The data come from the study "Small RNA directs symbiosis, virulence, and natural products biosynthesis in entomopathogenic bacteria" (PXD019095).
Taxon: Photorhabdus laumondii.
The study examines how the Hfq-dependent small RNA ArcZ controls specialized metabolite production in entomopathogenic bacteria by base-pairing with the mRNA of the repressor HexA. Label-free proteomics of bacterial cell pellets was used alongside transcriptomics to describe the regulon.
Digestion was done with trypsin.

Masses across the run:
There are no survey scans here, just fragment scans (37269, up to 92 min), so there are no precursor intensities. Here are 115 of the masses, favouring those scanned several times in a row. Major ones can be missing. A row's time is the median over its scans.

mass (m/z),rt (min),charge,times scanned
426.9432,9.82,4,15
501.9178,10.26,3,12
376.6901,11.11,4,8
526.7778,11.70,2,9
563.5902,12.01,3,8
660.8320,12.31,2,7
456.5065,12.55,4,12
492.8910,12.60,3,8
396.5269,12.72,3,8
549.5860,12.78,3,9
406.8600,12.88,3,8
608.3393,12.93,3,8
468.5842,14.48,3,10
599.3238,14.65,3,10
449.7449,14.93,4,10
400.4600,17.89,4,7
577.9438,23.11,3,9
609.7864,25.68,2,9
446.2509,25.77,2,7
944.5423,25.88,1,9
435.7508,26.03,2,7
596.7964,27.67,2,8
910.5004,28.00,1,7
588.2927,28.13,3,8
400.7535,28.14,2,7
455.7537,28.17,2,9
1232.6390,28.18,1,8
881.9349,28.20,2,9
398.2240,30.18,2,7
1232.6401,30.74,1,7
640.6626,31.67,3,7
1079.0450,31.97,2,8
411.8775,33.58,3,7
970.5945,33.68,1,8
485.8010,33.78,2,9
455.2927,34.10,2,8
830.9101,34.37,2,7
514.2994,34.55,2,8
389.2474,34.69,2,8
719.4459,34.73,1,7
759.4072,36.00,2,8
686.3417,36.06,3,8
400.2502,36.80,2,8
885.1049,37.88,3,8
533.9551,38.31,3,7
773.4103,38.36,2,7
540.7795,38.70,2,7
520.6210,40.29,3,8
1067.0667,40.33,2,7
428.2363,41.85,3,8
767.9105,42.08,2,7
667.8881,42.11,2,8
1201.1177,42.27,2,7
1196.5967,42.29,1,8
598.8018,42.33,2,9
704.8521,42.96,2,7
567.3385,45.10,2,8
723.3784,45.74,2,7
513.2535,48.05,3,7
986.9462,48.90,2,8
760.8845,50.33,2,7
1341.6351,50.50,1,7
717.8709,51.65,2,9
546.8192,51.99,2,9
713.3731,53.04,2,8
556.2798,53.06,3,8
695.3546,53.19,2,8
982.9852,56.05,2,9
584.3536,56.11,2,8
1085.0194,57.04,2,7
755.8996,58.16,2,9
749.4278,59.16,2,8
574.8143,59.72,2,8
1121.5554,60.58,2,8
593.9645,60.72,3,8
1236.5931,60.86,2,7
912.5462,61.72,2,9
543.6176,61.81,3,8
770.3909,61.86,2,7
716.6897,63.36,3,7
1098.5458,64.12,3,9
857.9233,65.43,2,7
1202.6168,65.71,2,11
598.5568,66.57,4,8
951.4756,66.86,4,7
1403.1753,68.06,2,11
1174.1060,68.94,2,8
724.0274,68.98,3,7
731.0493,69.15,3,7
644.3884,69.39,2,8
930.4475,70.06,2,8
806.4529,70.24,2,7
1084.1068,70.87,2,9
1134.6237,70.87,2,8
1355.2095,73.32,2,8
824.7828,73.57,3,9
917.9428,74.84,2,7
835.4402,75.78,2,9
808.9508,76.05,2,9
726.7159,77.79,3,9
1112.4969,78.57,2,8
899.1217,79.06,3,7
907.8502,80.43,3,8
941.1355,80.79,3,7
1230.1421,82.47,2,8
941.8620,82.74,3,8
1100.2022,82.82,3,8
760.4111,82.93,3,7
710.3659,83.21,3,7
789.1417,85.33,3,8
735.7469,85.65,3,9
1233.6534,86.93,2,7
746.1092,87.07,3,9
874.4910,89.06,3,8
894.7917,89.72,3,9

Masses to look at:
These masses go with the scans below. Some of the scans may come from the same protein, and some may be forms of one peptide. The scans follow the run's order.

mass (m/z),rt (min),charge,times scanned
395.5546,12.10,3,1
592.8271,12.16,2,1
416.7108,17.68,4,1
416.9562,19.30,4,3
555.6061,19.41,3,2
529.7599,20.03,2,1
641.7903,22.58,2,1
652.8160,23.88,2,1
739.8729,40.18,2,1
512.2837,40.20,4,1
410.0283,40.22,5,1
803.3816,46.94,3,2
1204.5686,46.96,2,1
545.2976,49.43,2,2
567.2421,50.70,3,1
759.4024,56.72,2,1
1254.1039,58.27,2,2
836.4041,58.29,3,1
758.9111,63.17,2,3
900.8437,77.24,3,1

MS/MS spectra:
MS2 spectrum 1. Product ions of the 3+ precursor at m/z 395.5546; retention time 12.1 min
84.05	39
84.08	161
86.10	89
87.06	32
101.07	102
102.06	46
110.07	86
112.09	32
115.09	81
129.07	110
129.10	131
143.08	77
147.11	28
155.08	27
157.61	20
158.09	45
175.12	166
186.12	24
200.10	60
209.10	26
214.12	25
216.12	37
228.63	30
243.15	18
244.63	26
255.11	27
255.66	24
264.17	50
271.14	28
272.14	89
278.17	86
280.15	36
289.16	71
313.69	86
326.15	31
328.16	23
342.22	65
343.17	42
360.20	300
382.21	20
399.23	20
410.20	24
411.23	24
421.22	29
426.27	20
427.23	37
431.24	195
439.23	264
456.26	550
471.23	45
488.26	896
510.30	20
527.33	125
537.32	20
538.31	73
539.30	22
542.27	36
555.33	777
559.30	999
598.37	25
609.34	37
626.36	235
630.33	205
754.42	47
Identified fragments: 175.12 y1 +R; 289.16 y2 +N; 360.20 y3 +A; 431.24 y4 +A; 216.12 y4^2; 488.26 y5 +G; 244.63 y5^2; 559.30 y6 +A; 280.15 y6^2; 630.33 y7 +A; 186.12 b2 +KG; 243.15 b3 +G; 342.22 b4 +V; 456.26 b5 +N; 228.63 b5^2; 555.33 b6 +V; 278.17 b6^2; 626.36 b7 +A; 313.69 b7^2; 754.42 b9 +AG; 158.09 y1-NH3; 272.14 y2-NH3; 343.17 y3-NH3; 471.23 y5-NH3; 542.27 y6-NH3; 439.23 b5-NH3; 537.32 b6-H2O; 609.34 b7-NH3; 527.33 a6; 598.37 a7; 101.07 internal-AG-CO; 115.09 internal-AA-CO; 129.07 internal-AG; 143.08 internal-AA; 200.10 internal-AAG; 214.12 internal-VN; 271.14 internal-GVN; 328.16 internal-GGVN; 84.08 imm. K-NH3; 87.06 imm. N; 112.09 imm. R-NH3
Proposed peptide: KGGVNVAAGAANR - very high, 99%
Source protein: Pyruvate dehydrogenase E1 component (aceE, A0A6L9JKQ6)

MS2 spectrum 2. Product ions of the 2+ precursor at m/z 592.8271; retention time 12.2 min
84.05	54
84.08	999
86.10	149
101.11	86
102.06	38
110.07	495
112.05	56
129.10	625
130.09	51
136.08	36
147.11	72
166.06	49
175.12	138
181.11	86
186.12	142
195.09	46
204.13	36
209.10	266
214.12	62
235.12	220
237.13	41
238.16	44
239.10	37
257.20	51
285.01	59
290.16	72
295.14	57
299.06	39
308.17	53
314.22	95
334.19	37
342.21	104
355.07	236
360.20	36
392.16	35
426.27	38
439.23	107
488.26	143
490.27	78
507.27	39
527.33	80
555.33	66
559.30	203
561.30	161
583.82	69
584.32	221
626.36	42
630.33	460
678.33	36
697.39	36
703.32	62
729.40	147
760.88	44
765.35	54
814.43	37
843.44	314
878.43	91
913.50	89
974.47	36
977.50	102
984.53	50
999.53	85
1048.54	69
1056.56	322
Same neutral mass as scan 1, at another charge and at about the same time. Shared peaks include that scan's b2, b4, b7, y1, y3, y5, y6 and y7.
Identified fragments: 175.12 y1 +R; 360.20 y3 +AN; 488.26 y5 +GA; 559.30 y6 +A; 630.33 y7 +A; 729.40 y8 +V; 843.44 y9 +N; 999.53 y11 +GV; 1056.56 y12 +G; 186.12 b2 +KG; 342.21 b4 +GV; 626.36 b7 +NVA; 697.39 b8 +A; 439.23 b5-NH3; 101.11 a1; 314.22 a4; 583.82 p-H2O^2; 584.32 p-NH3^2; 214.12 internal-GGV; 84.08 imm. K-NH3
Proposed peptide: KGGVNVAAGAANR - very high, 99%
Source protein: Pyruvate dehydrogenase E1 component (aceE, A0A6L9JKQ6)

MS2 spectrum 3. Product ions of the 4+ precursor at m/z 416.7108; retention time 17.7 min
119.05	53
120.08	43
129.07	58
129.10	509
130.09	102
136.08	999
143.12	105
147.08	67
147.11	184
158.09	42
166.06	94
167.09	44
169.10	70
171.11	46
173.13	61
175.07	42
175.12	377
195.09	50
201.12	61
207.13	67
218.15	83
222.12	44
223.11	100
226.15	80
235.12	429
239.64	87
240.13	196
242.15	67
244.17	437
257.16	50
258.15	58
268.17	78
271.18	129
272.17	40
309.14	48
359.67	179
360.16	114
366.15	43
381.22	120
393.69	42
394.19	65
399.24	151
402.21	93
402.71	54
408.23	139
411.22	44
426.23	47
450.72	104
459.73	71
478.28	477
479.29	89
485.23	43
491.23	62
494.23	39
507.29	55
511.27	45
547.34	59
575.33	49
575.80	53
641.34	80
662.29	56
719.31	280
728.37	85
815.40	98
Identified fragments: 147.11 y1 +K; 244.17 y2 +P; 478.28 y4 +PH; 239.64 y4^2; 641.34 y5 +Y; 728.37 y6 +S; 815.40 y7 +S; 129.10 y1-H2O; 130.09 y1-NH3; 226.15 y2-H2O; 491.23 b4-NH3; 662.29 b6-NH3; 719.31 b7-NH3; 359.67 b7-H2O^2; 360.16 b7-NH3^2; 459.73 b9-H2O^2; 143.12 internal-GL-CO; 147.08 internal-SS-CO; 167.09 internal-HG-CO; 171.11 internal-GL; 173.13 internal-LS-CO; 175.07 internal-SS; 195.09 internal-HG; 201.12 internal-LS; 207.13 internal-PH-CO; 235.12 internal-PH; 240.13 internal-GLS-H2O; 258.15 internal-GLS; 309.14 internal-HGN; 366.15 internal-HGNG; 136.08 imm. Y; 479.29 y4 M+1
Proposed peptide: QEIHGNGLSSYPHPK - very high, 99%
Source protein: Pyruvate dehydrogenase E1 component (aceE, A0A6L9JKQ6)

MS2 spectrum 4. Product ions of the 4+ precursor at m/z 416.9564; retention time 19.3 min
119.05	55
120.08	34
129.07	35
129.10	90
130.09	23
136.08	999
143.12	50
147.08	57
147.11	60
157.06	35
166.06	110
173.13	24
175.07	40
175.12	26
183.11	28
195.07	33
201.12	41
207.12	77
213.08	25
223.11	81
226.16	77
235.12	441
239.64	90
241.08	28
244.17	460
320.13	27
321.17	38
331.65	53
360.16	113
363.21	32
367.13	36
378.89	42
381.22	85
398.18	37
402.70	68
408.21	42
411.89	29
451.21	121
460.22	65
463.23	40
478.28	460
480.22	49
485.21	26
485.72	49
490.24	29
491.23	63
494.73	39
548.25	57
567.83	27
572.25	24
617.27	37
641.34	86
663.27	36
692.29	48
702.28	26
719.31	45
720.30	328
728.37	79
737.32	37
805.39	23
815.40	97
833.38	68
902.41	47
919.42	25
Against scan 3, the neutral mass is about 0.98 Da heavier. Shared peaks include scan 3's y1, y2, y4, y4^2, y5, y6 and y7.
Identified fragments: 147.11 y1 +K; 244.17 y2 +P; 381.22 y3 +H; 478.28 y4 +P; 239.64 y4^2; 641.34 y5 +Y; 321.17 y5^2; 728.37 y6 +S; 815.40 y7 +S; 408.21 y7^2; 737.32 b7; 129.10 y1-H2O; 130.09 y1-NH3; 226.16 y2-H2O; 363.21 y3-H2O; 241.08 b2-NH3; 490.24 b4-H2O; 491.23 b4-NH3; 548.25 b5-NH3; 663.27 b6-NH3; 331.65 b6-H2O^2; 719.31 b7-H2O; 720.30 b7-NH3; 360.16 b7-H2O^2; 833.38 b8-NH3; 919.42 b9-H2O; 460.22 b9-H2O^2; 147.08 internal-SS-CO; 157.06 internal-SS-H2O; 173.13 internal-LS-CO; 175.07 internal-SS; 183.11 internal-LS-H2O; 201.12 internal-LS; 207.12 internal-PH-CO; 235.12 internal-PH; 367.13 internal-HGN(+0.98)G; 398.18 internal-YPH; 451.21 internal-LSSY; 485.21 internal-SYPH; 136.08 imm. Y
Proposed peptide: QEIHGN(+0.98)GLSSYPHPK - high, 90%
Source protein: Pyruvate dehydrogenase E1 component (aceE, A0A6L9JKQ6)

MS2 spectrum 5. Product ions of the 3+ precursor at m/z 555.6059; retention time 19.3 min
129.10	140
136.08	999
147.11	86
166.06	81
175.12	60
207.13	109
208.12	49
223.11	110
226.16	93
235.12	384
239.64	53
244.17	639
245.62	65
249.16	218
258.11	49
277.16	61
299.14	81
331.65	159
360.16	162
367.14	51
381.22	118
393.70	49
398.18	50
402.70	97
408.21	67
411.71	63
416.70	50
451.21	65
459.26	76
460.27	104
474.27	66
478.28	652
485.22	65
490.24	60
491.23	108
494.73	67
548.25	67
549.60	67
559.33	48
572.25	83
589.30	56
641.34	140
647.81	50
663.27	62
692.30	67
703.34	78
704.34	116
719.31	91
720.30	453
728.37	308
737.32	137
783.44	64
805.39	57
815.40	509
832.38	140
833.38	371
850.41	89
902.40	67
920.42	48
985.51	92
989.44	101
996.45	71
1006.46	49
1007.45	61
Same neutral mass as scan 4, in a different charge state and at about the same time. Shared peaks include that scan's y2, y3, y4, y4^2, y5, y6, y7 and y7^2.
Identified fragments: 147.11 y1 +K; 244.17 y2 +P; 381.22 y3 +H; 478.28 y4 +P; 239.64 y4^2; 641.34 y5 +Y; 728.37 y6 +S; 815.40 y7 +S; 408.21 y7^2; 985.51 y9 +GL; 647.81 y12^2 +HGN(+0.98); 258.11 b2 +QE; 737.32 b7; 850.41 b8 +L; 129.10 y1-H2O; 226.16 y2-H2O; 460.27 y4-H2O; 490.24 b4-H2O; 491.23 b4-NH3; 245.62 b4-H2O^2; 548.25 b5-NH3; 663.27 b6-NH3; 331.65 b6-H2O^2; 719.31 b7-H2O; 720.30 b7-NH3; 360.16 b7-H2O^2; 833.38 b8-NH3; 416.70 b8-H2O^2; 920.42 b9-NH3; 1006.46 b10-H2O; 549.60 p-H2O^3; 207.13 internal-PH-CO; 235.12 internal-PH; 367.14 internal-HGN(+0.98)G; 398.18 internal-YPH; 451.21 internal-LSSY; 485.22 internal-SYPH; 136.08 imm. Y; 1007.45 b10-H2O M+1
Proposed peptide: QEIHGN(+0.98)GLSSYPHPK - high, 95%
Source protein: Pyruvate dehydrogenase E1 component (aceE, A0A6L9JKQ6)

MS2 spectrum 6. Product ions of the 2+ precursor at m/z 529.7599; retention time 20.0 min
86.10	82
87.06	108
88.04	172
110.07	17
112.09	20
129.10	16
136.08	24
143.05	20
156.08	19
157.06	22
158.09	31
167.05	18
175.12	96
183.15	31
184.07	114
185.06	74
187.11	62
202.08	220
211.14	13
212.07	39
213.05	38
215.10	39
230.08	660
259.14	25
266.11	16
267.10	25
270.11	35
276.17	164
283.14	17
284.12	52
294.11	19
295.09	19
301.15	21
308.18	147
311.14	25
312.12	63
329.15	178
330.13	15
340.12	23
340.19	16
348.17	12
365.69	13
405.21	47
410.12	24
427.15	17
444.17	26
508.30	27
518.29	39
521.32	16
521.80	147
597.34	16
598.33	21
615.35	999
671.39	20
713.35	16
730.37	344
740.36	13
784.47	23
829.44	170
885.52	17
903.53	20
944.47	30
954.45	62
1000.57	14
Identified fragments: 175.12 y1 +R; 276.17 y2 +T; 405.21 y3 +E; 518.29 y4 +I; 615.35 y5 +P; 308.18 y5^2; 730.37 y6 +D; 365.69 y6^2; 829.44 y7 +V; 944.47 y8 +D; 230.08 b2 +ND; 329.15 b3 +V; 444.17 b4 +D; 158.09 y1-NH3; 259.14 y2-NH3; 597.34 y5-H2O; 598.33 y5-NH3; 713.35 y6-NH3; 212.07 b2-H2O; 213.05 b2-NH3; 311.14 b3-H2O; 312.12 b3-NH3; 427.15 b4-NH3; 87.06 a1; 202.08 a2; 301.15 a3; 183.15 internal-PI-CO; 187.11 internal-DV-CO; 211.14 internal-PI; 215.10 internal-DV; 330.13 internal-DVD; 340.19 internal-PIE; 86.10 imm. L/I; 88.04 imm. D; 112.09 imm. R-NH3
Proposed peptide: NDVDPIETR - very high, 99%
Source protein: Pyruvate dehydrogenase E1 component (aceE, A0A6L9JKQ6)

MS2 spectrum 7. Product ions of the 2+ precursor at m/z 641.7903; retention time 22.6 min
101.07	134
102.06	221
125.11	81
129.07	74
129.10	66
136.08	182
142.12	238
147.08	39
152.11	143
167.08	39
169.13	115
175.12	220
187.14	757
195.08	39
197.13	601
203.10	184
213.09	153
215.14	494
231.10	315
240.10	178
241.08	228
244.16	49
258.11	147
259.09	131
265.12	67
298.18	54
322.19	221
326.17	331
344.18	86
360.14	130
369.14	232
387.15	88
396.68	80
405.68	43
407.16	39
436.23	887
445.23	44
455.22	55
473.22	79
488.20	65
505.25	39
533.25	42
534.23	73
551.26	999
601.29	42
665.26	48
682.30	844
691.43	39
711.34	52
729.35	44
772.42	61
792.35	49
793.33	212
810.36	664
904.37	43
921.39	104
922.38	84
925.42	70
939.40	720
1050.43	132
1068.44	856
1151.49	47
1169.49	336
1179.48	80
Identified fragments: 175.12 y1 +R; 322.19 y2 +F; 436.23 y3 +N; 551.26 y4 +N(+0.98); 682.30 y5 +M; 810.36 y6 +Q; 405.68 y6^2; 939.40 y7 +E; 1068.44 y8 +E; 1169.49 y9 +T; 215.14 b2 +LT; 344.18 b3 +E; 473.22 b4 +E; 601.29 b5 +Q; 533.25 y4-H2O; 534.23 y4-NH3; 793.33 y6-NH3; 921.39 y7-H2O; 922.38 y7-NH3; 1050.43 y8-H2O; 1151.49 y9-H2O; 197.13 b2-H2O; 326.17 b3-H2O; 455.22 b4-H2O; 187.14 a2; 445.23 a4; 203.10 internal-TE-CO; 213.09 internal-TE-H2O; 231.10 internal-TE; 240.10 internal-EQ-H2O; 241.08 internal-EE-H2O; 258.11 internal-EQ; 259.09 internal-EE; 360.14 internal-TEE; 369.14 internal-EEQ-H2O; 387.15 internal-EEQ; 488.20 internal-TEEQ; 101.07 imm. Q; 102.06 imm. E
Proposed peptide: LTEEQMN(+0.98)NFR - high, 90%; else LTEEQMNN(+0.98)FR - very low, 10%
The doubt is over which residue is modified.
Source protein: Pyruvate dehydrogenase E1 component (aceE, A0A6L9JKQ6)

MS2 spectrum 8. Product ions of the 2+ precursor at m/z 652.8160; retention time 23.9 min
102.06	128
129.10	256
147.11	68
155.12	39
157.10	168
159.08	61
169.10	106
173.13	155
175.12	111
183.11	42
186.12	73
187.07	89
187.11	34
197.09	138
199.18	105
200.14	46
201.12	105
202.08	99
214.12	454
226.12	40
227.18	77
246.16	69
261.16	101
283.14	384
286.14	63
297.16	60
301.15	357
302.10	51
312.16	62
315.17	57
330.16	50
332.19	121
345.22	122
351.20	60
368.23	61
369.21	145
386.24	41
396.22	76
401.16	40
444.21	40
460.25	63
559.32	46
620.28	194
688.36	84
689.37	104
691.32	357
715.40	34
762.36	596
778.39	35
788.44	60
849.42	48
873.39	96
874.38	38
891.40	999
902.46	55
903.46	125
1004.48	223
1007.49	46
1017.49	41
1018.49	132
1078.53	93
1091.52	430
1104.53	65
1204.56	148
Identified fragments: 175.12 y1 +R; 246.16 y2 +A; 345.22 y3 +V; 460.25 y4 +D; 620.28 y5 +C(+57.02); 691.32 y6 +A; 762.36 y7 +A; 891.40 y8 +E; 1004.48 y9 +I; 1091.52 y10 +S; 214.12 b2 +VN; 301.15 b3 +S; 873.39 y8-H2O; 874.38 y8-NH3; 197.09 b2-NH3; 283.14 b3-H2O; 396.22 b4-H2O; 186.12 a2; 173.13 internal-SI-CO; 183.11 internal-SI-H2O; 201.12 internal-SI; 202.08 internal-NS; 286.14 internal-DVA; 297.16 internal-NSI-H2O; 312.16 internal-SIE-H2O; 315.17 internal-NSI; 330.16 internal-SIE; 444.21 internal-NSIE; 102.06 imm. E
Proposed peptide: VNSIEAAC(+57.02)DVAR - very high, 99%
Source protein: Cobalt-precorrin-6A reductase (GPY51_10615, A0A6L9JJF3)

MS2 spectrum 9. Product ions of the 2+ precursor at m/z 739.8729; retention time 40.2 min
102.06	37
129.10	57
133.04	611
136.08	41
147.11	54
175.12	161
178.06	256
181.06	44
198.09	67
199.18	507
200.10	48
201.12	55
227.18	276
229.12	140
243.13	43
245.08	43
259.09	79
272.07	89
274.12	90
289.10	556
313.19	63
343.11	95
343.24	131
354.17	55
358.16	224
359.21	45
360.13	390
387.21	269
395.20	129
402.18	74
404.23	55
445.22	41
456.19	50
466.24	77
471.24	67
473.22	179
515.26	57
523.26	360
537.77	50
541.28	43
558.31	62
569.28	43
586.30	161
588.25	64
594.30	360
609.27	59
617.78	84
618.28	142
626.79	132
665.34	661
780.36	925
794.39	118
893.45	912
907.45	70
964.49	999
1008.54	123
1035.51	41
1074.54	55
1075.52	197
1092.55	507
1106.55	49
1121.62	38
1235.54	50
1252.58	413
Identified fragments: 175.12 y1 +R; 395.20 y3 +GY; 466.24 y4 +A; 523.26 y5 +G; 594.30 y6 +A; 665.34 y7 +A; 780.36 y8 +D; 893.45 y9 +L; 964.49 y10 +A; 1092.55 y11 +Q; 1252.58 y12 +C(+57.02); 626.79 y12^2; 227.18 b2 +LL; 387.21 b3 +C(+57.02); 515.26 b4 +Q; 586.30 b5 +A; 1074.54 y11-H2O; 1075.52 y11-NH3; 537.77 y11-H2O^2; 617.78 y12-H2O^2; 618.28 y12-NH3^2; 569.28 b5-NH3; 199.18 a2; 359.21 a3; 558.31 a5; 200.10 internal-QA; 274.12 internal-LC(+57.02); 289.10 internal-C(+57.02)Q; 313.19 internal-QAL; 360.13 internal-C(+57.02)QA; 402.18 internal-LC(+57.02)Q; 473.22 internal-LC(+57.02)QA; 133.04 imm. C(cam); 136.08 imm. Y
Proposed peptide: LLC(+57.02)QALDAAGAGYR - very high, 99%
Source protein: Cobalt-precorrin-6A reductase (GPY51_10615, A0A6L9JJF3)
Apparently also in the isolation window: LDELLTSSNYPVK [z=2] - 147.11 y1; 229.12 b2; 343.24 y3; 358.16 b3; 471.24 b4; 794.39 y7; 1008.54 y9; 1121.62 y10

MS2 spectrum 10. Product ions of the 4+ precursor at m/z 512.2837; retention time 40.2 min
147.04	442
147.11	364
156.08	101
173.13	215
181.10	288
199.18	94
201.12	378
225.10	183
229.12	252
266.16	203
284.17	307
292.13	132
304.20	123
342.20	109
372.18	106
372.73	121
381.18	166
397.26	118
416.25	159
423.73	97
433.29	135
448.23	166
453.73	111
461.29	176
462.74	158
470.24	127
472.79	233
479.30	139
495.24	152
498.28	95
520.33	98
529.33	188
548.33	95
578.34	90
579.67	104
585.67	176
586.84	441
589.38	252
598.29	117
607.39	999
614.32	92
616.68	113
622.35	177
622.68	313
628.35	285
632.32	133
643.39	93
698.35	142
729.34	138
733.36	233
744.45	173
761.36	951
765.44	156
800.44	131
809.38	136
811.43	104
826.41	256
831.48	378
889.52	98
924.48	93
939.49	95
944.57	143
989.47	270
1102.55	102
Identified fragments: 147.11 y1 +K; 284.17 y2 +H; 397.26 y3 +L; 607.39 y5 +PL; 304.20 y5^2; 744.45 y6 +H; 372.73 y6^2; 831.48 y7 +S; 416.25 y7^2; 944.57 y8 +L; 472.79 y8^2; 529.33 y9^2 +L; 586.84 y10^2 +D; 643.39 y11^2 +I; 585.67 y15^3; 628.35 y16^3 +Q; 292.13 b2 +YQ; 448.23 b3 +R; 632.32 b5 +PS; 761.36 b6 +E; 381.18 b6^2; 989.47 b8 +ID; 495.24 b8^2; 1102.55 b9 +L; 266.16 y2-H2O; 520.33 y9-H2O^2; 733.36 a6; 173.13 internal-LS-CO; 201.12 internal-LS; 225.10 internal-SH; 229.12 internal-ID; 342.20 internal-IDL; 461.29 internal-HPLL; 470.24 internal-RPSE
Proposed peptide: YQRPSEIDLLSHPLLHK - very high, 99%
Source protein: Cobalt-precorrin-6A reductase (GPY51_10615, A0A6L9JJF3)

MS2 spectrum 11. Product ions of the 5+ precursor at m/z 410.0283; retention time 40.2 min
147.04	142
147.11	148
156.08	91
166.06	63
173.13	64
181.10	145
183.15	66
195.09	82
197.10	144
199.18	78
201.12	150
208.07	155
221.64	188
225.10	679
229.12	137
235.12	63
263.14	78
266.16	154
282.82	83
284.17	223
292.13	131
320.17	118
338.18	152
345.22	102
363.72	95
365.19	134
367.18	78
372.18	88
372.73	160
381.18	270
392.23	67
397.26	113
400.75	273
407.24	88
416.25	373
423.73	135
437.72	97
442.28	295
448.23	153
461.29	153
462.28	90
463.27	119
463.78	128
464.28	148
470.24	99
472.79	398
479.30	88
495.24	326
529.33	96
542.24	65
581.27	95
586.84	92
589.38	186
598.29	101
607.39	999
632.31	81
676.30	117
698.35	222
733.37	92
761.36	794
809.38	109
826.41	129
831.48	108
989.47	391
Same neutral mass as scan 10, in a different charge state and at about the same time. The peaks in common include scan 10's y3, y5, y6^2, y7, y7^2, y8^2, y9^2 and y10^2.
Identified fragments: 147.11 y1 +K; 284.17 y2 +H; 397.26 y3 +L; 607.39 y5 +PL; 372.73 y6^2 +H; 831.48 y7 +S; 416.25 y7^2; 472.79 y8^2 +L; 529.33 y9^2 +L; 586.84 y10^2 +D; 292.13 b2 +YQ; 448.23 b3 +R; 632.31 b5 +PS; 761.36 b6 +E; 381.18 b6^2; 437.72 b7^2 +I; 989.47 b8 +D; 495.24 b8^2; 266.16 y2-H2O; 407.24 y7-H2O^2; 463.78 y8-H2O^2; 464.28 y8-NH3^2; 372.18 b6-H2O^2; 733.37 a6; 173.13 internal-LS-CO; 197.10 internal-SH-CO; 201.12 internal-LS; 225.10 internal-SH; 229.12 internal-ID; 235.12 internal-HP; 320.17 internal-LSH-H2O; 338.18 internal-LSH; 461.29 internal-HPLL; 470.24 internal-RPSE; 542.24 internal-PSEID
Proposed peptide: YQRPSEIDLLSHPLLHK - very high, 99%
Source protein: Cobalt-precorrin-6A reductase (GPY51_10615, A0A6L9JJF3)

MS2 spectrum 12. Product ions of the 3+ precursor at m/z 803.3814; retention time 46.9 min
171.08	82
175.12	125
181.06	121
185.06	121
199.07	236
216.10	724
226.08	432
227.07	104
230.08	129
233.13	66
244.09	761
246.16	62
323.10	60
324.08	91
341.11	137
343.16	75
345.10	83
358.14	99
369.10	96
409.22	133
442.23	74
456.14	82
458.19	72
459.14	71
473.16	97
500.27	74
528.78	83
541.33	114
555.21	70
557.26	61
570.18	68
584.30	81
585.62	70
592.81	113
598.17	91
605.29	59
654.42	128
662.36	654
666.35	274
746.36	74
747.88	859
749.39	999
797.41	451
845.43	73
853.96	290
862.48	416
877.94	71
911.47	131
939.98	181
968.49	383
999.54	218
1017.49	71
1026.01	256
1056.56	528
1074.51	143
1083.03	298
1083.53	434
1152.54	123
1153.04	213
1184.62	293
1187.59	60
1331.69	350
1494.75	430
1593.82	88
Identified fragments: 175.12 y1 +R; 246.16 y2 +A; 409.22 y3 +Y; 662.36 y6 +PGV; 749.39 y7 +S; 862.48 y8 +I; 999.54 y9 +H; 500.27 y9^2; 1056.56 y10 +G; 528.78 y10^2; 1184.62 y11 +Q; 592.81 y11^2; 1331.69 y12 +F; 666.35 y12^2; 1494.75 y13 +Y; 747.88 y13^2; 1593.82 y14 +V; 797.41 y14^2; 853.96 y15^2 +L; 911.47 y16^2 +D; 939.98 y17^2 +G; 968.49 y18^2 +G; 1026.01 y19^2 +D; 1083.03 y20^2 +N; 244.09 b2 +NE; 358.14 b3 +N; 473.16 b4 +D; 584.30 y11-NH3^2; 1017.49 y19-NH3^2; 1074.51 y20-NH3^2; 226.08 b2-H2O; 227.07 b2-NH3; 341.11 b3-NH3; 456.14 b4-NH3; 570.18 b6-NH3; 216.10 a2; 230.08 internal-ND; 343.16 internal-GGDL; 345.10 internal-DGGD; 1083.53 y20^2 M+1
Proposed peptide: NENDGGDLVYFQGHISPGVYAR - very high, 99%
Source protein: Pyruvate dehydrogenase E1 component (aceE, A0A6L9JKQ6)

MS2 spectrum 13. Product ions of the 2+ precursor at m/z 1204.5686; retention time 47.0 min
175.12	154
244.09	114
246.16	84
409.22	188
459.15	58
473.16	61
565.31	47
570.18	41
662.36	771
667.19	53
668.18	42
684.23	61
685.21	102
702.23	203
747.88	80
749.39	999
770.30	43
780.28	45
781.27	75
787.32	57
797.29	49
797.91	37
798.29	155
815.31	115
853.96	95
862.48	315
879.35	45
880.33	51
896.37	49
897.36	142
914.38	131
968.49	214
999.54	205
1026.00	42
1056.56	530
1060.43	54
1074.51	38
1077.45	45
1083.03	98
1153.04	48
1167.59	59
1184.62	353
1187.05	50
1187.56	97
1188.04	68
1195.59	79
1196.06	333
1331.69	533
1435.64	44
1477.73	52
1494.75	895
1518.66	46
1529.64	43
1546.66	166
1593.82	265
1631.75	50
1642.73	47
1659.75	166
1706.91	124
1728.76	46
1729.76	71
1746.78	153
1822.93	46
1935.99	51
Same neutral mass as scan 12, in a different charge state and at about the same time. The peaks in common include scan 12's y12, y13, y13^2, y14, y15^2, y18^2, y19^2 and y20^2.
Identified fragments: 175.12 y1 +R; 246.16 y2 +A; 409.22 y3 +Y; 565.31 y5 +GV; 662.36 y6 +P; 749.39 y7 +S; 862.48 y8 +I; 999.54 y9 +H; 1056.56 y10 +G; 1184.62 y11 +Q; 1331.69 y12 +F; 1494.75 y13 +Y; 747.88 y13^2; 1593.82 y14 +V; 1706.91 y15 +L; 853.96 y15^2; 1935.99 y18 +GGD; 968.49 y18^2; 1026.00 y19^2 +D; 1083.03 y20^2 +N; 244.09 b2 +NE; 473.16 b4 +ND; 702.23 b7 +GGD; 815.31 b8 +L; 914.38 b9 +V; 1077.45 b10 +Y; 1546.66 b14; 1659.75 b15 +I; 1746.78 b16 +S; 1167.59 y11-NH3; 1477.73 y13-NH3; 1074.51 y20-NH3^2; 570.18 b6-NH3; 684.23 b7-H2O; 685.21 b7-NH3; 798.29 b8-NH3; 896.37 b9-H2O; 897.36 b9-NH3; 1060.43 b10-NH3; 1529.64 b14-NH3; 1728.76 b16-H2O; 787.32 a8; 1518.66 a14; 1631.75 a15; 1196.06 p-NH3^2; 1729.76 b16-H2O M+1
Proposed peptide: NENDGGDLVYFQGHISPGVYAR - very high, 99%
Source protein: Pyruvate dehydrogenase E1 component (aceE, A0A6L9JKQ6)

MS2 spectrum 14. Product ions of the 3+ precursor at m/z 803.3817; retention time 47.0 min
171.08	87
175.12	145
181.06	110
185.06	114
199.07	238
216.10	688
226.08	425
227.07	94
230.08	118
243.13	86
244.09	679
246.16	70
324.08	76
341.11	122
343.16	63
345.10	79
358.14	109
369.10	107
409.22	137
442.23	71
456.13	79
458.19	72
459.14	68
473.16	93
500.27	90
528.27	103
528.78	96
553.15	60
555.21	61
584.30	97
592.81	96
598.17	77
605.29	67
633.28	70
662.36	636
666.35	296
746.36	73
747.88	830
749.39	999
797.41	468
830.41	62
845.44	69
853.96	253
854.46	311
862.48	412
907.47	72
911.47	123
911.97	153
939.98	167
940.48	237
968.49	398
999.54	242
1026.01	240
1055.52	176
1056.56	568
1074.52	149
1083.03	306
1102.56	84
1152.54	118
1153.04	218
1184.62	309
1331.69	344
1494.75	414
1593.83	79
Same neutral mass as scan 13, in a different charge state and at about the same time. The peaks in common include scan 13's y12, y13, y13^2, y14, y15^2, y18^2, y19^2 and y20^2.
Identified fragments: 175.12 y1 +R; 246.16 y2 +A; 409.22 y3 +Y; 662.36 y6 +PGV; 749.39 y7 +S; 862.48 y8 +I; 999.54 y9 +H; 500.27 y9^2; 1056.56 y10 +G; 1184.62 y11 +Q; 592.81 y11^2; 1331.69 y12 +F; 666.35 y12^2; 1494.75 y13 +Y; 747.88 y13^2; 1593.83 y14 +V; 797.41 y14^2; 853.96 y15^2 +L; 911.47 y16^2 +D; 939.98 y17^2 +G; 968.49 y18^2 +G; 1026.01 y19^2 +D; 1083.03 y20^2 +N; 244.09 b2 +NE; 358.14 b3 +N; 473.16 b4 +D; 584.30 y11-NH3^2; 1074.52 y20-NH3^2; 226.08 b2-H2O; 227.07 b2-NH3; 341.11 b3-NH3; 456.13 b4-NH3; 216.10 a2; 230.08 internal-ND; 343.16 internal-GGDL; 345.10 internal-DGGD; 854.46 y15^2 M+1; 911.97 y16^2 M+1; 940.48 y17^2 M+1
Proposed peptide: NENDGGDLVYFQGHISPGVYAR - very high, 99%
Source protein: Pyruvate dehydrogenase E1 component (aceE, A0A6L9JKQ6)

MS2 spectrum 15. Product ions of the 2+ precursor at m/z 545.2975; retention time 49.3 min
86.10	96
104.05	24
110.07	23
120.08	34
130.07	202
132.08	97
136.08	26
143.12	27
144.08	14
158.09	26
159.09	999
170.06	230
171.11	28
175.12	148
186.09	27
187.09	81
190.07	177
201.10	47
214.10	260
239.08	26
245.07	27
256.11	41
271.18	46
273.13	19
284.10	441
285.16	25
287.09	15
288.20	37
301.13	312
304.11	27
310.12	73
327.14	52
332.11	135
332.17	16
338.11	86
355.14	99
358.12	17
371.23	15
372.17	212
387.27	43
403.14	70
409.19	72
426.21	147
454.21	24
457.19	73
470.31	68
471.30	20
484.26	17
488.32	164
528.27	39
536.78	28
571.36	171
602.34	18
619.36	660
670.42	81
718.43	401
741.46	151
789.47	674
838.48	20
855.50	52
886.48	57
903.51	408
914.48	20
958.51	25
Identified fragments: 175.12 y1 +R; 288.20 y2 +L; 387.27 y3 +V; 488.32 y4 +T; 619.36 y5 +M; 718.43 y6 +V; 789.47 y7 +A; 903.51 y8 +N; 301.13 b2 +WN; 372.17 b3 +A; 158.09 y1-NH3; 271.18 y2-NH3; 470.31 y4-H2O; 602.34 y5-NH3; 886.48 y8-NH3; 284.10 b2-NH3; 355.14 b3-NH3; 454.21 b4-NH3; 273.13 a2; 536.78 p-NH3^2; 143.12 internal-AV-CO; 171.11 internal-AV; 186.09 internal-NA; 285.16 internal-NAV; 332.17 internal-VMT; 86.10 imm. L/I; 104.05 imm. M; 159.09 imm. W
Proposed peptide: WNAVMTVLR - very high, 99%
Source protein: Pyruvate dehydrogenase E1 component (aceE, A0A6L9JKQ6)

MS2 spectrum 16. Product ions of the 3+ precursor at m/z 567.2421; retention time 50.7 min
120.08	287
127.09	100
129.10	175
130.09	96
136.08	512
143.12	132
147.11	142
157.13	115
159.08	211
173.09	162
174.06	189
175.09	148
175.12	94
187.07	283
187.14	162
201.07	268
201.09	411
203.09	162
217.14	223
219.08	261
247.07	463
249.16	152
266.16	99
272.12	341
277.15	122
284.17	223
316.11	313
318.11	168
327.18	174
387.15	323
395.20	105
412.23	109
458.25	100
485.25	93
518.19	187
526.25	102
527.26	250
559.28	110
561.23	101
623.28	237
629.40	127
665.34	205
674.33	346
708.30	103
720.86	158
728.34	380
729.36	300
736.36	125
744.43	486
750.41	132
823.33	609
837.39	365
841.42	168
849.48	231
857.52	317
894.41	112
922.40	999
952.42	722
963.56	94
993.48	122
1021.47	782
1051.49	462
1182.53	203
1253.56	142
Identified fragments: 147.11 y1 +K; 284.17 y2 +H; 412.23 y3 +Q; 527.26 y4 +D; 674.33 y5 +F; 837.39 y6 +Y; 952.42 y7 +D; 1051.49 y8 +V; 526.25 y8^2; 1182.53 y9 +M; 1253.56 y10 +A; 247.07 b2 +MD; 318.11 b3 +A; 518.19 b5 +EA; 129.10 y1-H2O; 130.09 y1-NH3; 266.16 y2-H2O; 395.20 y3-NH3; 219.08 a2; 272.12 internal-AEA; 316.11 internal-DAE; 387.15 internal-DAEA; 120.08 imm. F; 136.08 imm. Y
Proposed peptide: MDAEAMVDYFDQHK - very high, 99%
Source protein: Cobalt-precorrin-6A reductase (GPY51_10615, A0A6L9JJF3)

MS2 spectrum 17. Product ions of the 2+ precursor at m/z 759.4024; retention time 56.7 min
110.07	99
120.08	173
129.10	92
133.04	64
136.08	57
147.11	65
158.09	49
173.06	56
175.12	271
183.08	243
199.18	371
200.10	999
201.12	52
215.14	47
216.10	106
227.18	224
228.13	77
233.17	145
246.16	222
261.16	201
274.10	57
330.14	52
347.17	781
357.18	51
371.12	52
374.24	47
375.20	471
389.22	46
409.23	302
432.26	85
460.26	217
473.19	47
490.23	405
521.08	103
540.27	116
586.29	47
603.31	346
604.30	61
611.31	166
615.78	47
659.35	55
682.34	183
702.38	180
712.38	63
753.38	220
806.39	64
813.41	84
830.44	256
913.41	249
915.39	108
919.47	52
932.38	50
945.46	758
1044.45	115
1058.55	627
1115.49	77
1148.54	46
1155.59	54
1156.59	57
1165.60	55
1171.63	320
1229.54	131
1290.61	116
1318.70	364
Identified fragments: 175.12 y1 +R; 246.16 y2 +A; 375.20 y3 +E; 490.23 y4 +N(+0.98); 603.31 y5 +L; 702.38 y6 +V; 830.44 y7 +Q; 945.46 y8 +D; 1058.55 y9 +I; 1171.63 y10 +L; 1318.70 y11 +F; 200.10 b2 +AQ; 347.17 b3 +F; 460.26 b4 +L; 158.09 y1-NH3; 586.29 y5-NH3; 813.41 y7-NH3; 183.08 b2-NH3; 330.14 b3-NH3; 432.26 a4; 199.18 internal-LI-CO; 227.18 internal-LI; 228.13 internal-QV; 233.17 internal-FL-CO; 261.16 internal-FL; 357.18 internal-IDQ; 374.24 internal-FLI; 389.22 internal-QFL; 120.08 imm. F; 604.30 y5 M+1
Proposed peptide: AQFLIDQVLN(+0.98)EAR - very high, 99%
Source protein: Pyruvate dehydrogenase E1 component (aceE, A0A6L9JKQ6)

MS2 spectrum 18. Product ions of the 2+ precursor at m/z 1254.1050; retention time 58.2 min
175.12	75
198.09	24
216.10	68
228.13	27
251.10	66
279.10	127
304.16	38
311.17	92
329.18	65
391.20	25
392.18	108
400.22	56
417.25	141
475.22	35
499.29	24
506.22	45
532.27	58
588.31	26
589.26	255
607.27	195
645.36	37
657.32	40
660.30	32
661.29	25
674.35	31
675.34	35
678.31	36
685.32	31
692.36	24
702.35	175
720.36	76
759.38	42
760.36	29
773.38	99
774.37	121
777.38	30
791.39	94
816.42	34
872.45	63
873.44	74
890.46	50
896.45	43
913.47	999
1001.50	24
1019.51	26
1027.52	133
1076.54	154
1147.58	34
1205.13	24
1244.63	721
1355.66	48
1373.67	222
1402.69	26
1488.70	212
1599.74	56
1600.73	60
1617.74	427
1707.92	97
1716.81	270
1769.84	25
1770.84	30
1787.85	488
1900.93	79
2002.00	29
Identified fragments: 175.12 y1 +R; 304.16 y2 +E; 417.25 y3 +L; 532.27 y4 +D; 645.36 y5 +L; 816.42 y7 +GN; 913.47 y8 +P; 1076.54 y9 +Y; 1147.58 y10 +A; 1244.63 y11 +P; 1373.67 y12 +E; 1488.70 y13 +D; 1617.74 y14 +E; 1716.81 y15 +V; 1787.85 y16 +A; 1900.93 y17 +I; 1001.50 y18^2 +T; 279.10 b2 +DY; 392.18 b3 +I; 506.22 b4 +N; 607.27 b5 +T; 720.36 b6 +I; 791.39 b7 +A; 890.46 b8 +V; 1019.51 b9 +E; 400.22 y3-NH3; 896.45 y8-NH3; 1355.66 y12-H2O; 1599.74 y14-H2O; 1600.73 y14-NH3; 1769.84 y16-H2O; 589.26 b5-H2O; 702.35 b6-H2O; 773.38 b7-H2O; 774.37 b7-NH3; 872.45 b8-H2O; 873.44 b8-NH3; 251.10 a2; 692.36 a6; 198.09 internal-NT-H2O; 216.10 internal-NT; 228.13 internal-IN; 311.17 internal-INT-H2O; 329.18 internal-INT; 391.20 internal-YIN; 1770.84 y16-H2O M+1
Proposed peptide: DYINTIAVEDEPAYPGNLDLER - very high, 99%
Source protein: Pyruvate dehydrogenase E1 component (aceE, A0A6L9JKQ6)

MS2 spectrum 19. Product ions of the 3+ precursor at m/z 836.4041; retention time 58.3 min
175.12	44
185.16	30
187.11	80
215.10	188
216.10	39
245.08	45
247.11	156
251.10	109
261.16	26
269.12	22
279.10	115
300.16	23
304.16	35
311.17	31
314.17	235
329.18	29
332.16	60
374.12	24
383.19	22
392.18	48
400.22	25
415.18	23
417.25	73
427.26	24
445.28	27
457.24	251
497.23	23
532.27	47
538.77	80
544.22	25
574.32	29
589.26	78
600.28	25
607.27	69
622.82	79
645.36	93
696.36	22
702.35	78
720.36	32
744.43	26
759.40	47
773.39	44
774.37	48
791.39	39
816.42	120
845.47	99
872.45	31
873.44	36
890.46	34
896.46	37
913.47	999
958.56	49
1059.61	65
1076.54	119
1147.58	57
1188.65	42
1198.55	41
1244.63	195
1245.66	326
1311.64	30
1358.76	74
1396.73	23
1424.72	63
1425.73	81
Same neutral mass as scan 18, at another charge and at about the same time. The peaks in common include scan 18's y3, y4, y5, y7, y8, y9, y10 and y11.
Identified fragments: 175.12 y1 +R; 304.16 y2 +E; 417.25 y3 +L; 532.27 y4 +D; 645.36 y5 +L; 759.40 y6 +N; 816.42 y7 +G; 913.47 y8 +P; 457.24 y8^2; 1076.54 y9 +Y; 538.77 y9^2; 1147.58 y10 +A; 1244.63 y11 +P; 622.82 y11^2; 279.10 b2 +DY; 392.18 b3 +I; 607.27 b5 +NT; 720.36 b6 +I; 791.39 b7 +A; 890.46 b8 +V; 400.22 y3-NH3; 589.26 b5-H2O; 702.35 b6-H2O; 773.39 b7-H2O; 774.37 b7-NH3; 872.45 b8-H2O; 873.44 b8-NH3; 251.10 a2; 216.10 internal-NT; 245.08 internal-ED; 269.12 internal-PGN; 300.16 internal-AVE; 311.17 internal-INT-H2O; 329.18 internal-INT; 332.16 internal-PAY; 374.12 internal-EDE; 415.18 internal-AVED; 497.23 internal-PGNLD; 600.28 internal-PAYPGN
Proposed peptide: DYINTIAVEDEPAYPGNLDLER - very high, 99%
Source protein: Pyruvate dehydrogenase E1 component (aceE, A0A6L9JKQ6)
Apparently also in the isolation window: DVVIGETITVAELANK [z=2] - 215.10 b2; 261.16 y2; 314.17 b3; 427.26 b4; 445.28 y4; 574.32 y5; 744.43 y7; 845.47 y8; 958.56 y9; 1059.61 y10; 1188.65 y11; 1245.66 y12; 1358.76 y13

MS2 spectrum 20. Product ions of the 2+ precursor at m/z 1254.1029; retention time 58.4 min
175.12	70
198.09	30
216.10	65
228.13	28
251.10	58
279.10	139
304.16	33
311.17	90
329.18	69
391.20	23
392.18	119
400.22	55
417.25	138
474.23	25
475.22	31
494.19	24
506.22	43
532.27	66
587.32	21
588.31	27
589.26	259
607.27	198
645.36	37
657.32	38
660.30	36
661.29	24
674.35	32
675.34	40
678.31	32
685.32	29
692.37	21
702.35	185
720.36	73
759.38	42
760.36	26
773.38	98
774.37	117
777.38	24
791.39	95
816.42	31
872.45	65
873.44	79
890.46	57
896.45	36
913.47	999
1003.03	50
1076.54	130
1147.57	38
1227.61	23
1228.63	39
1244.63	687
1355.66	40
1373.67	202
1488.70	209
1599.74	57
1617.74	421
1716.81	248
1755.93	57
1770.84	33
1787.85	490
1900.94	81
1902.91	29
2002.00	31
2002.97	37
The same neutral mass as scan 19, at another charge and at about the same time. The peaks in common include that scan's y3, y4, y5, y7, y8, y9, y10 and y11.
Identified fragments: 175.12 y1 +R; 304.16 y2 +E; 417.25 y3 +L; 532.27 y4 +D; 645.36 y5 +L; 816.42 y7 +GN; 913.47 y8 +P; 1076.54 y9 +Y; 1147.57 y10 +A; 1244.63 y11 +P; 1373.67 y12 +E; 1488.70 y13 +D; 1617.74 y14 +E; 1716.81 y15 +V; 1787.85 y16 +A; 1900.94 y17 +I; 279.10 b2 +DY; 392.18 b3 +I; 506.22 b4 +N; 607.27 b5 +T; 720.36 b6 +I; 791.39 b7 +A; 890.46 b8 +V; 400.22 y3-NH3; 896.45 y8-NH3; 1227.61 y11-NH3; 1355.66 y12-H2O; 1599.74 y14-H2O; 589.26 b5-H2O; 702.35 b6-H2O; 773.38 b7-H2O; 774.37 b7-NH3; 872.45 b8-H2O; 873.44 b8-NH3; 251.10 a2; 692.37 a6; 198.09 internal-NT-H2O; 216.10 internal-NT; 228.13 internal-IN; 311.17 internal-INT-H2O; 329.18 internal-INT; 391.20 internal-YIN
Proposed peptide: DYINTIAVEDEPAYPGNLDLER - very high, 99%
Source protein: Pyruvate dehydrogenase E1 component (aceE, A0A6L9JKQ6)

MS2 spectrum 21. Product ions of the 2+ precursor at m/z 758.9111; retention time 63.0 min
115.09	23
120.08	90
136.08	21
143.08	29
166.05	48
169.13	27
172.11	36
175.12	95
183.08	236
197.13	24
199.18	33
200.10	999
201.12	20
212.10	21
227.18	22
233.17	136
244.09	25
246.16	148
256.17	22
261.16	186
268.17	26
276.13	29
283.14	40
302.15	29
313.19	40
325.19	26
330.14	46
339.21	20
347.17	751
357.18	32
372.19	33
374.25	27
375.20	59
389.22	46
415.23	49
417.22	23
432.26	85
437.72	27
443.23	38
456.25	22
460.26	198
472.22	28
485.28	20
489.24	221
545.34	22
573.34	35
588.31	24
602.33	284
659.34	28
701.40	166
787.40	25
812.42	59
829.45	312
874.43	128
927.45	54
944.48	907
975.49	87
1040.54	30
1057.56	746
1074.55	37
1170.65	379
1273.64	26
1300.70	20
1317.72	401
Relative to scan 17, this peptide measures about 0.98 Da lighter. The peaks in common include that scan's b2, b3, b4, y1, y2 and y3. Moved by the same mass: scan 17's y4 to 489.24, y5 to 602.33, y6 to 701.40, y7 to 829.45, y8 to 944.48.
Identified fragments: 175.12 y1 +R; 246.16 y2 +A; 375.20 y3 +E; 489.24 y4 +N; 602.33 y5 +L; 701.40 y6 +V; 829.45 y7 +Q; 415.23 y7^2; 944.48 y8 +D; 1057.56 y9 +I; 1170.65 y10 +L; 1317.72 y11 +F; 200.10 b2 +AQ; 347.17 b3 +F; 460.26 b4 +L; 573.34 b5 +I; 472.22 y4-NH3; 812.42 y7-NH3; 927.45 y8-NH3; 1040.54 y9-NH3; 1300.70 y11-NH3; 183.08 b2-NH3; 330.14 b3-NH3; 443.23 b4-NH3; 172.11 a2; 432.26 a4; 545.34 a5; 199.18 internal-LI-CO; 227.18 internal-LI; 233.17 internal-FL-CO; 244.09 internal-DQ; 261.16 internal-FL; 276.13 internal-QF; 357.18 internal-IDQ; 374.25 internal-FLI; 389.22 internal-QFL; 456.25 internal-IDQV; 120.08 imm. F
Proposed peptide: AQFLIDQVLNEAR - very high, 99%
Source protein: Pyruvate dehydrogenase E1 component (aceE, A0A6L9JKQ6)
Apparently also in the isolation window: AALSAPVYEVAQVTPLQEMEK [z=3] - 143.08 b2; 256.17 b3; 874.43 y7; 975.49 y8; 1074.55 y9; 1273.64 y11

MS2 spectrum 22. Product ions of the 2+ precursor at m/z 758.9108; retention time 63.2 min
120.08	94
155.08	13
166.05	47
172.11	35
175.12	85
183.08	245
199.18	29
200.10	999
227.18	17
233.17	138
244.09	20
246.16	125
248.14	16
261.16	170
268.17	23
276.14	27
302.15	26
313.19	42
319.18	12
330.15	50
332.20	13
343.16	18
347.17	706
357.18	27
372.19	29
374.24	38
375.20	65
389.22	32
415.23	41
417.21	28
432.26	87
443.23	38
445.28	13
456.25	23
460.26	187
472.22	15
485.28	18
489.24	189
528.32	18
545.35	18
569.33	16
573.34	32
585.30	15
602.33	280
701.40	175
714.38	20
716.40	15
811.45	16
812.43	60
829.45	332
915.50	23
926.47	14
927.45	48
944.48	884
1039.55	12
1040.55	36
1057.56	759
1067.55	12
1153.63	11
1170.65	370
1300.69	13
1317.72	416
Same precursor as scan 21 and at about the same time. The peaks in common include scan 21's y5, y6, y7, y7^2, y8, y9, y10 and y11.
Identified fragments: 175.12 y1 +R; 246.16 y2 +A; 375.20 y3 +E; 489.24 y4 +N; 602.33 y5 +L; 701.40 y6 +V; 829.45 y7 +Q; 415.23 y7^2; 944.48 y8 +D; 1057.56 y9 +I; 1170.65 y10 +L; 1317.72 y11 +F; 200.10 b2 +AQ; 347.17 b3 +F; 460.26 b4 +L; 573.34 b5 +I; 915.50 b8 +DQV; 472.22 y4-NH3; 585.30 y5-NH3; 811.45 y7-H2O; 812.43 y7-NH3; 926.47 y8-H2O; 927.45 y8-NH3; 1039.55 y9-H2O; 1040.55 y9-NH3; 1153.63 y10-NH3; 1300.69 y11-NH3; 714.38 y12-H2O^2; 183.08 b2-NH3; 330.15 b3-NH3; 443.23 b4-NH3; 172.11 a2; 319.18 a3; 432.26 a4; 545.35 a5; 199.18 internal-LI-CO; 227.18 internal-LI; 233.17 internal-FL-CO; 244.09 internal-DQ; 248.14 internal-QF-CO; 261.16 internal-FL; 276.14 internal-QF; 343.16 internal-DQV; 357.18 internal-IDQ; 374.24 internal-FLI; 389.22 internal-QFL; 456.25 internal-IDQV; 120.08 imm. F
Proposed peptide: AQFLIDQVLNEAR - very high, 99%
Source protein: Pyruvate dehydrogenase E1 component (aceE, A0A6L9JKQ6)

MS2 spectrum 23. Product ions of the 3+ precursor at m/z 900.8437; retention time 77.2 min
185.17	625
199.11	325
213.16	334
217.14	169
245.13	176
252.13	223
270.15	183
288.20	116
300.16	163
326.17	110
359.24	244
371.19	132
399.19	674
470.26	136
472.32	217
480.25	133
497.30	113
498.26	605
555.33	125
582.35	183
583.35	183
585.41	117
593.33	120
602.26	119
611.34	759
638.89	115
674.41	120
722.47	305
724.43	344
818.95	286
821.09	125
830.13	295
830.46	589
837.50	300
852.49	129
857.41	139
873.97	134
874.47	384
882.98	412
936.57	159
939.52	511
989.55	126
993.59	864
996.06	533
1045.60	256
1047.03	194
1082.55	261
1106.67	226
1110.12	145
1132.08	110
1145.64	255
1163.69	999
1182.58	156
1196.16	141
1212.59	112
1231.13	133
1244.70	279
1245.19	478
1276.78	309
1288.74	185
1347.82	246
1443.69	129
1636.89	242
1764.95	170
Identified fragments: 288.20 y2 +LR; 359.24 y3 +A; 472.32 y4 +I; 585.41 y5 +I; 722.47 y6 +H; 837.50 y7 +D; 993.59 y9 +GV; 497.30 y9^2; 1106.67 y10 +L; 1163.69 y11 +G; 582.35 y11^2; 1276.78 y12 +L; 638.89 y12^2; 1347.82 y13 +A; 674.41 y13^2; 1636.89 y15 +C(+57.02)E; 818.95 y15^2; 882.98 y16^2 +Q; 939.52 y17^2 +I; 996.06 y18^2 +L; 1045.60 y19^2 +V; 1110.12 y20^2 +E; 1145.64 y21^2 +A; 1196.16 y22^2 +T; 1244.70 y23^2 +P; 830.13 y23^3; 213.16 b2 +VL; 611.34 b6; 936.57 b9 +VLI; 1764.95 b17; 873.97 y16-H2O^2; 874.47 y16-NH3^2; 593.33 b6-H2O; 185.17 a2; 583.35 a6; 199.11 internal-PT; 252.13 internal-PTA-H2O; 270.15 internal-PTA; 300.16 internal-AEV; 371.19 internal-EALG; 399.19 internal-PTAE; 498.26 internal-PTAEV; 830.46 y23^3 M+1; 1245.19 y23^2 M+1
Proposed peptide: VLPTAEVLIQC(+57.02)EALGLGVDHIIALR - very high, 99%
Source protein: Cobalt-precorrin-6A reductase (GPY51_10615, A0A6L9JJF3)

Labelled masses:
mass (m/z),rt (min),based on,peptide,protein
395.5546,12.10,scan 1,KGGVNVAAGAANR,aceE
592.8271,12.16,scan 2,KGGVNVAAGAANR,aceE
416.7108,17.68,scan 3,QEIHGNGLSSYPHPK,aceE
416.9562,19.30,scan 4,QEIHGN(+0.98)GLSSYPHPK,aceE
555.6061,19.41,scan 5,QEIHGN(+0.98)GLSSYPHPK,aceE
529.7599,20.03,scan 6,NDVDPIETR,aceE
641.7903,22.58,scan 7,LTEEQMN(+0.98)NFR (site uncertain),aceE
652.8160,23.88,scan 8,VNSIEAAC(+57.02)DVAR,Cobalt-precorrin-6A reductase (A0A6L9JJF3)
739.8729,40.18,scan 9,LLC(+57.02)QALDAAGAGYR,Cobalt-precorrin-6A reductase (A0A6L9JJF3)
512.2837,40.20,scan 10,YQRPSEIDLLSHPLLHK,Cobalt-precorrin-6A reductase (A0A6L9JJF3)
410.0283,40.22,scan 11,YQRPSEIDLLSHPLLHK,Cobalt-precorrin-6A reductase (A0A6L9JJF3)
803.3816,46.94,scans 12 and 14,NENDGGDLVYFQGHISPGVYAR,aceE
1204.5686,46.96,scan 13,NENDGGDLVYFQGHISPGVYAR,aceE
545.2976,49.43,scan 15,WNAVMTVLR,aceE
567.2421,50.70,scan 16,MDAEAMVDYFDQHK,Cobalt-precorrin-6A reductase (A0A6L9JJF3)
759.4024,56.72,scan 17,AQFLIDQVLN(+0.98)EAR,aceE
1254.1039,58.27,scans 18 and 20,DYINTIAVEDEPAYPGNLDLER,aceE
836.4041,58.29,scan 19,DYINTIAVEDEPAYPGNLDLER,aceE
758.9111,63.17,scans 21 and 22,AQFLIDQVLNEAR,aceE
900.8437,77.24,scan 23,VLPTAEVLIQC(+57.02)EALGLGVDHIIALR,Cobalt-precorrin-6A reductase (A0A6L9JJF3)

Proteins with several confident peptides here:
- Scans 1, 2, 3, 4, 5, 6, 7, 12, 13, 14, 15, 17, 18, 19, 20, 21 and 22: 8 peptides of Pyruvate dehydrogenase E1 component (aceE, A0A6L9JKQ6). These scans cover residues 7-15, 33-80, 88-96, 130-151 and 158-182 of its 887 residues.
- Scans 8, 9, 10, 11, 16 and 23: 5 peptides of Cobalt-precorrin-6A reductase (GPY51_10615, A0A6L9JJF3). These scans cover residues 17-30, 54-67, 100-128 and 159-183 of its 261 residues.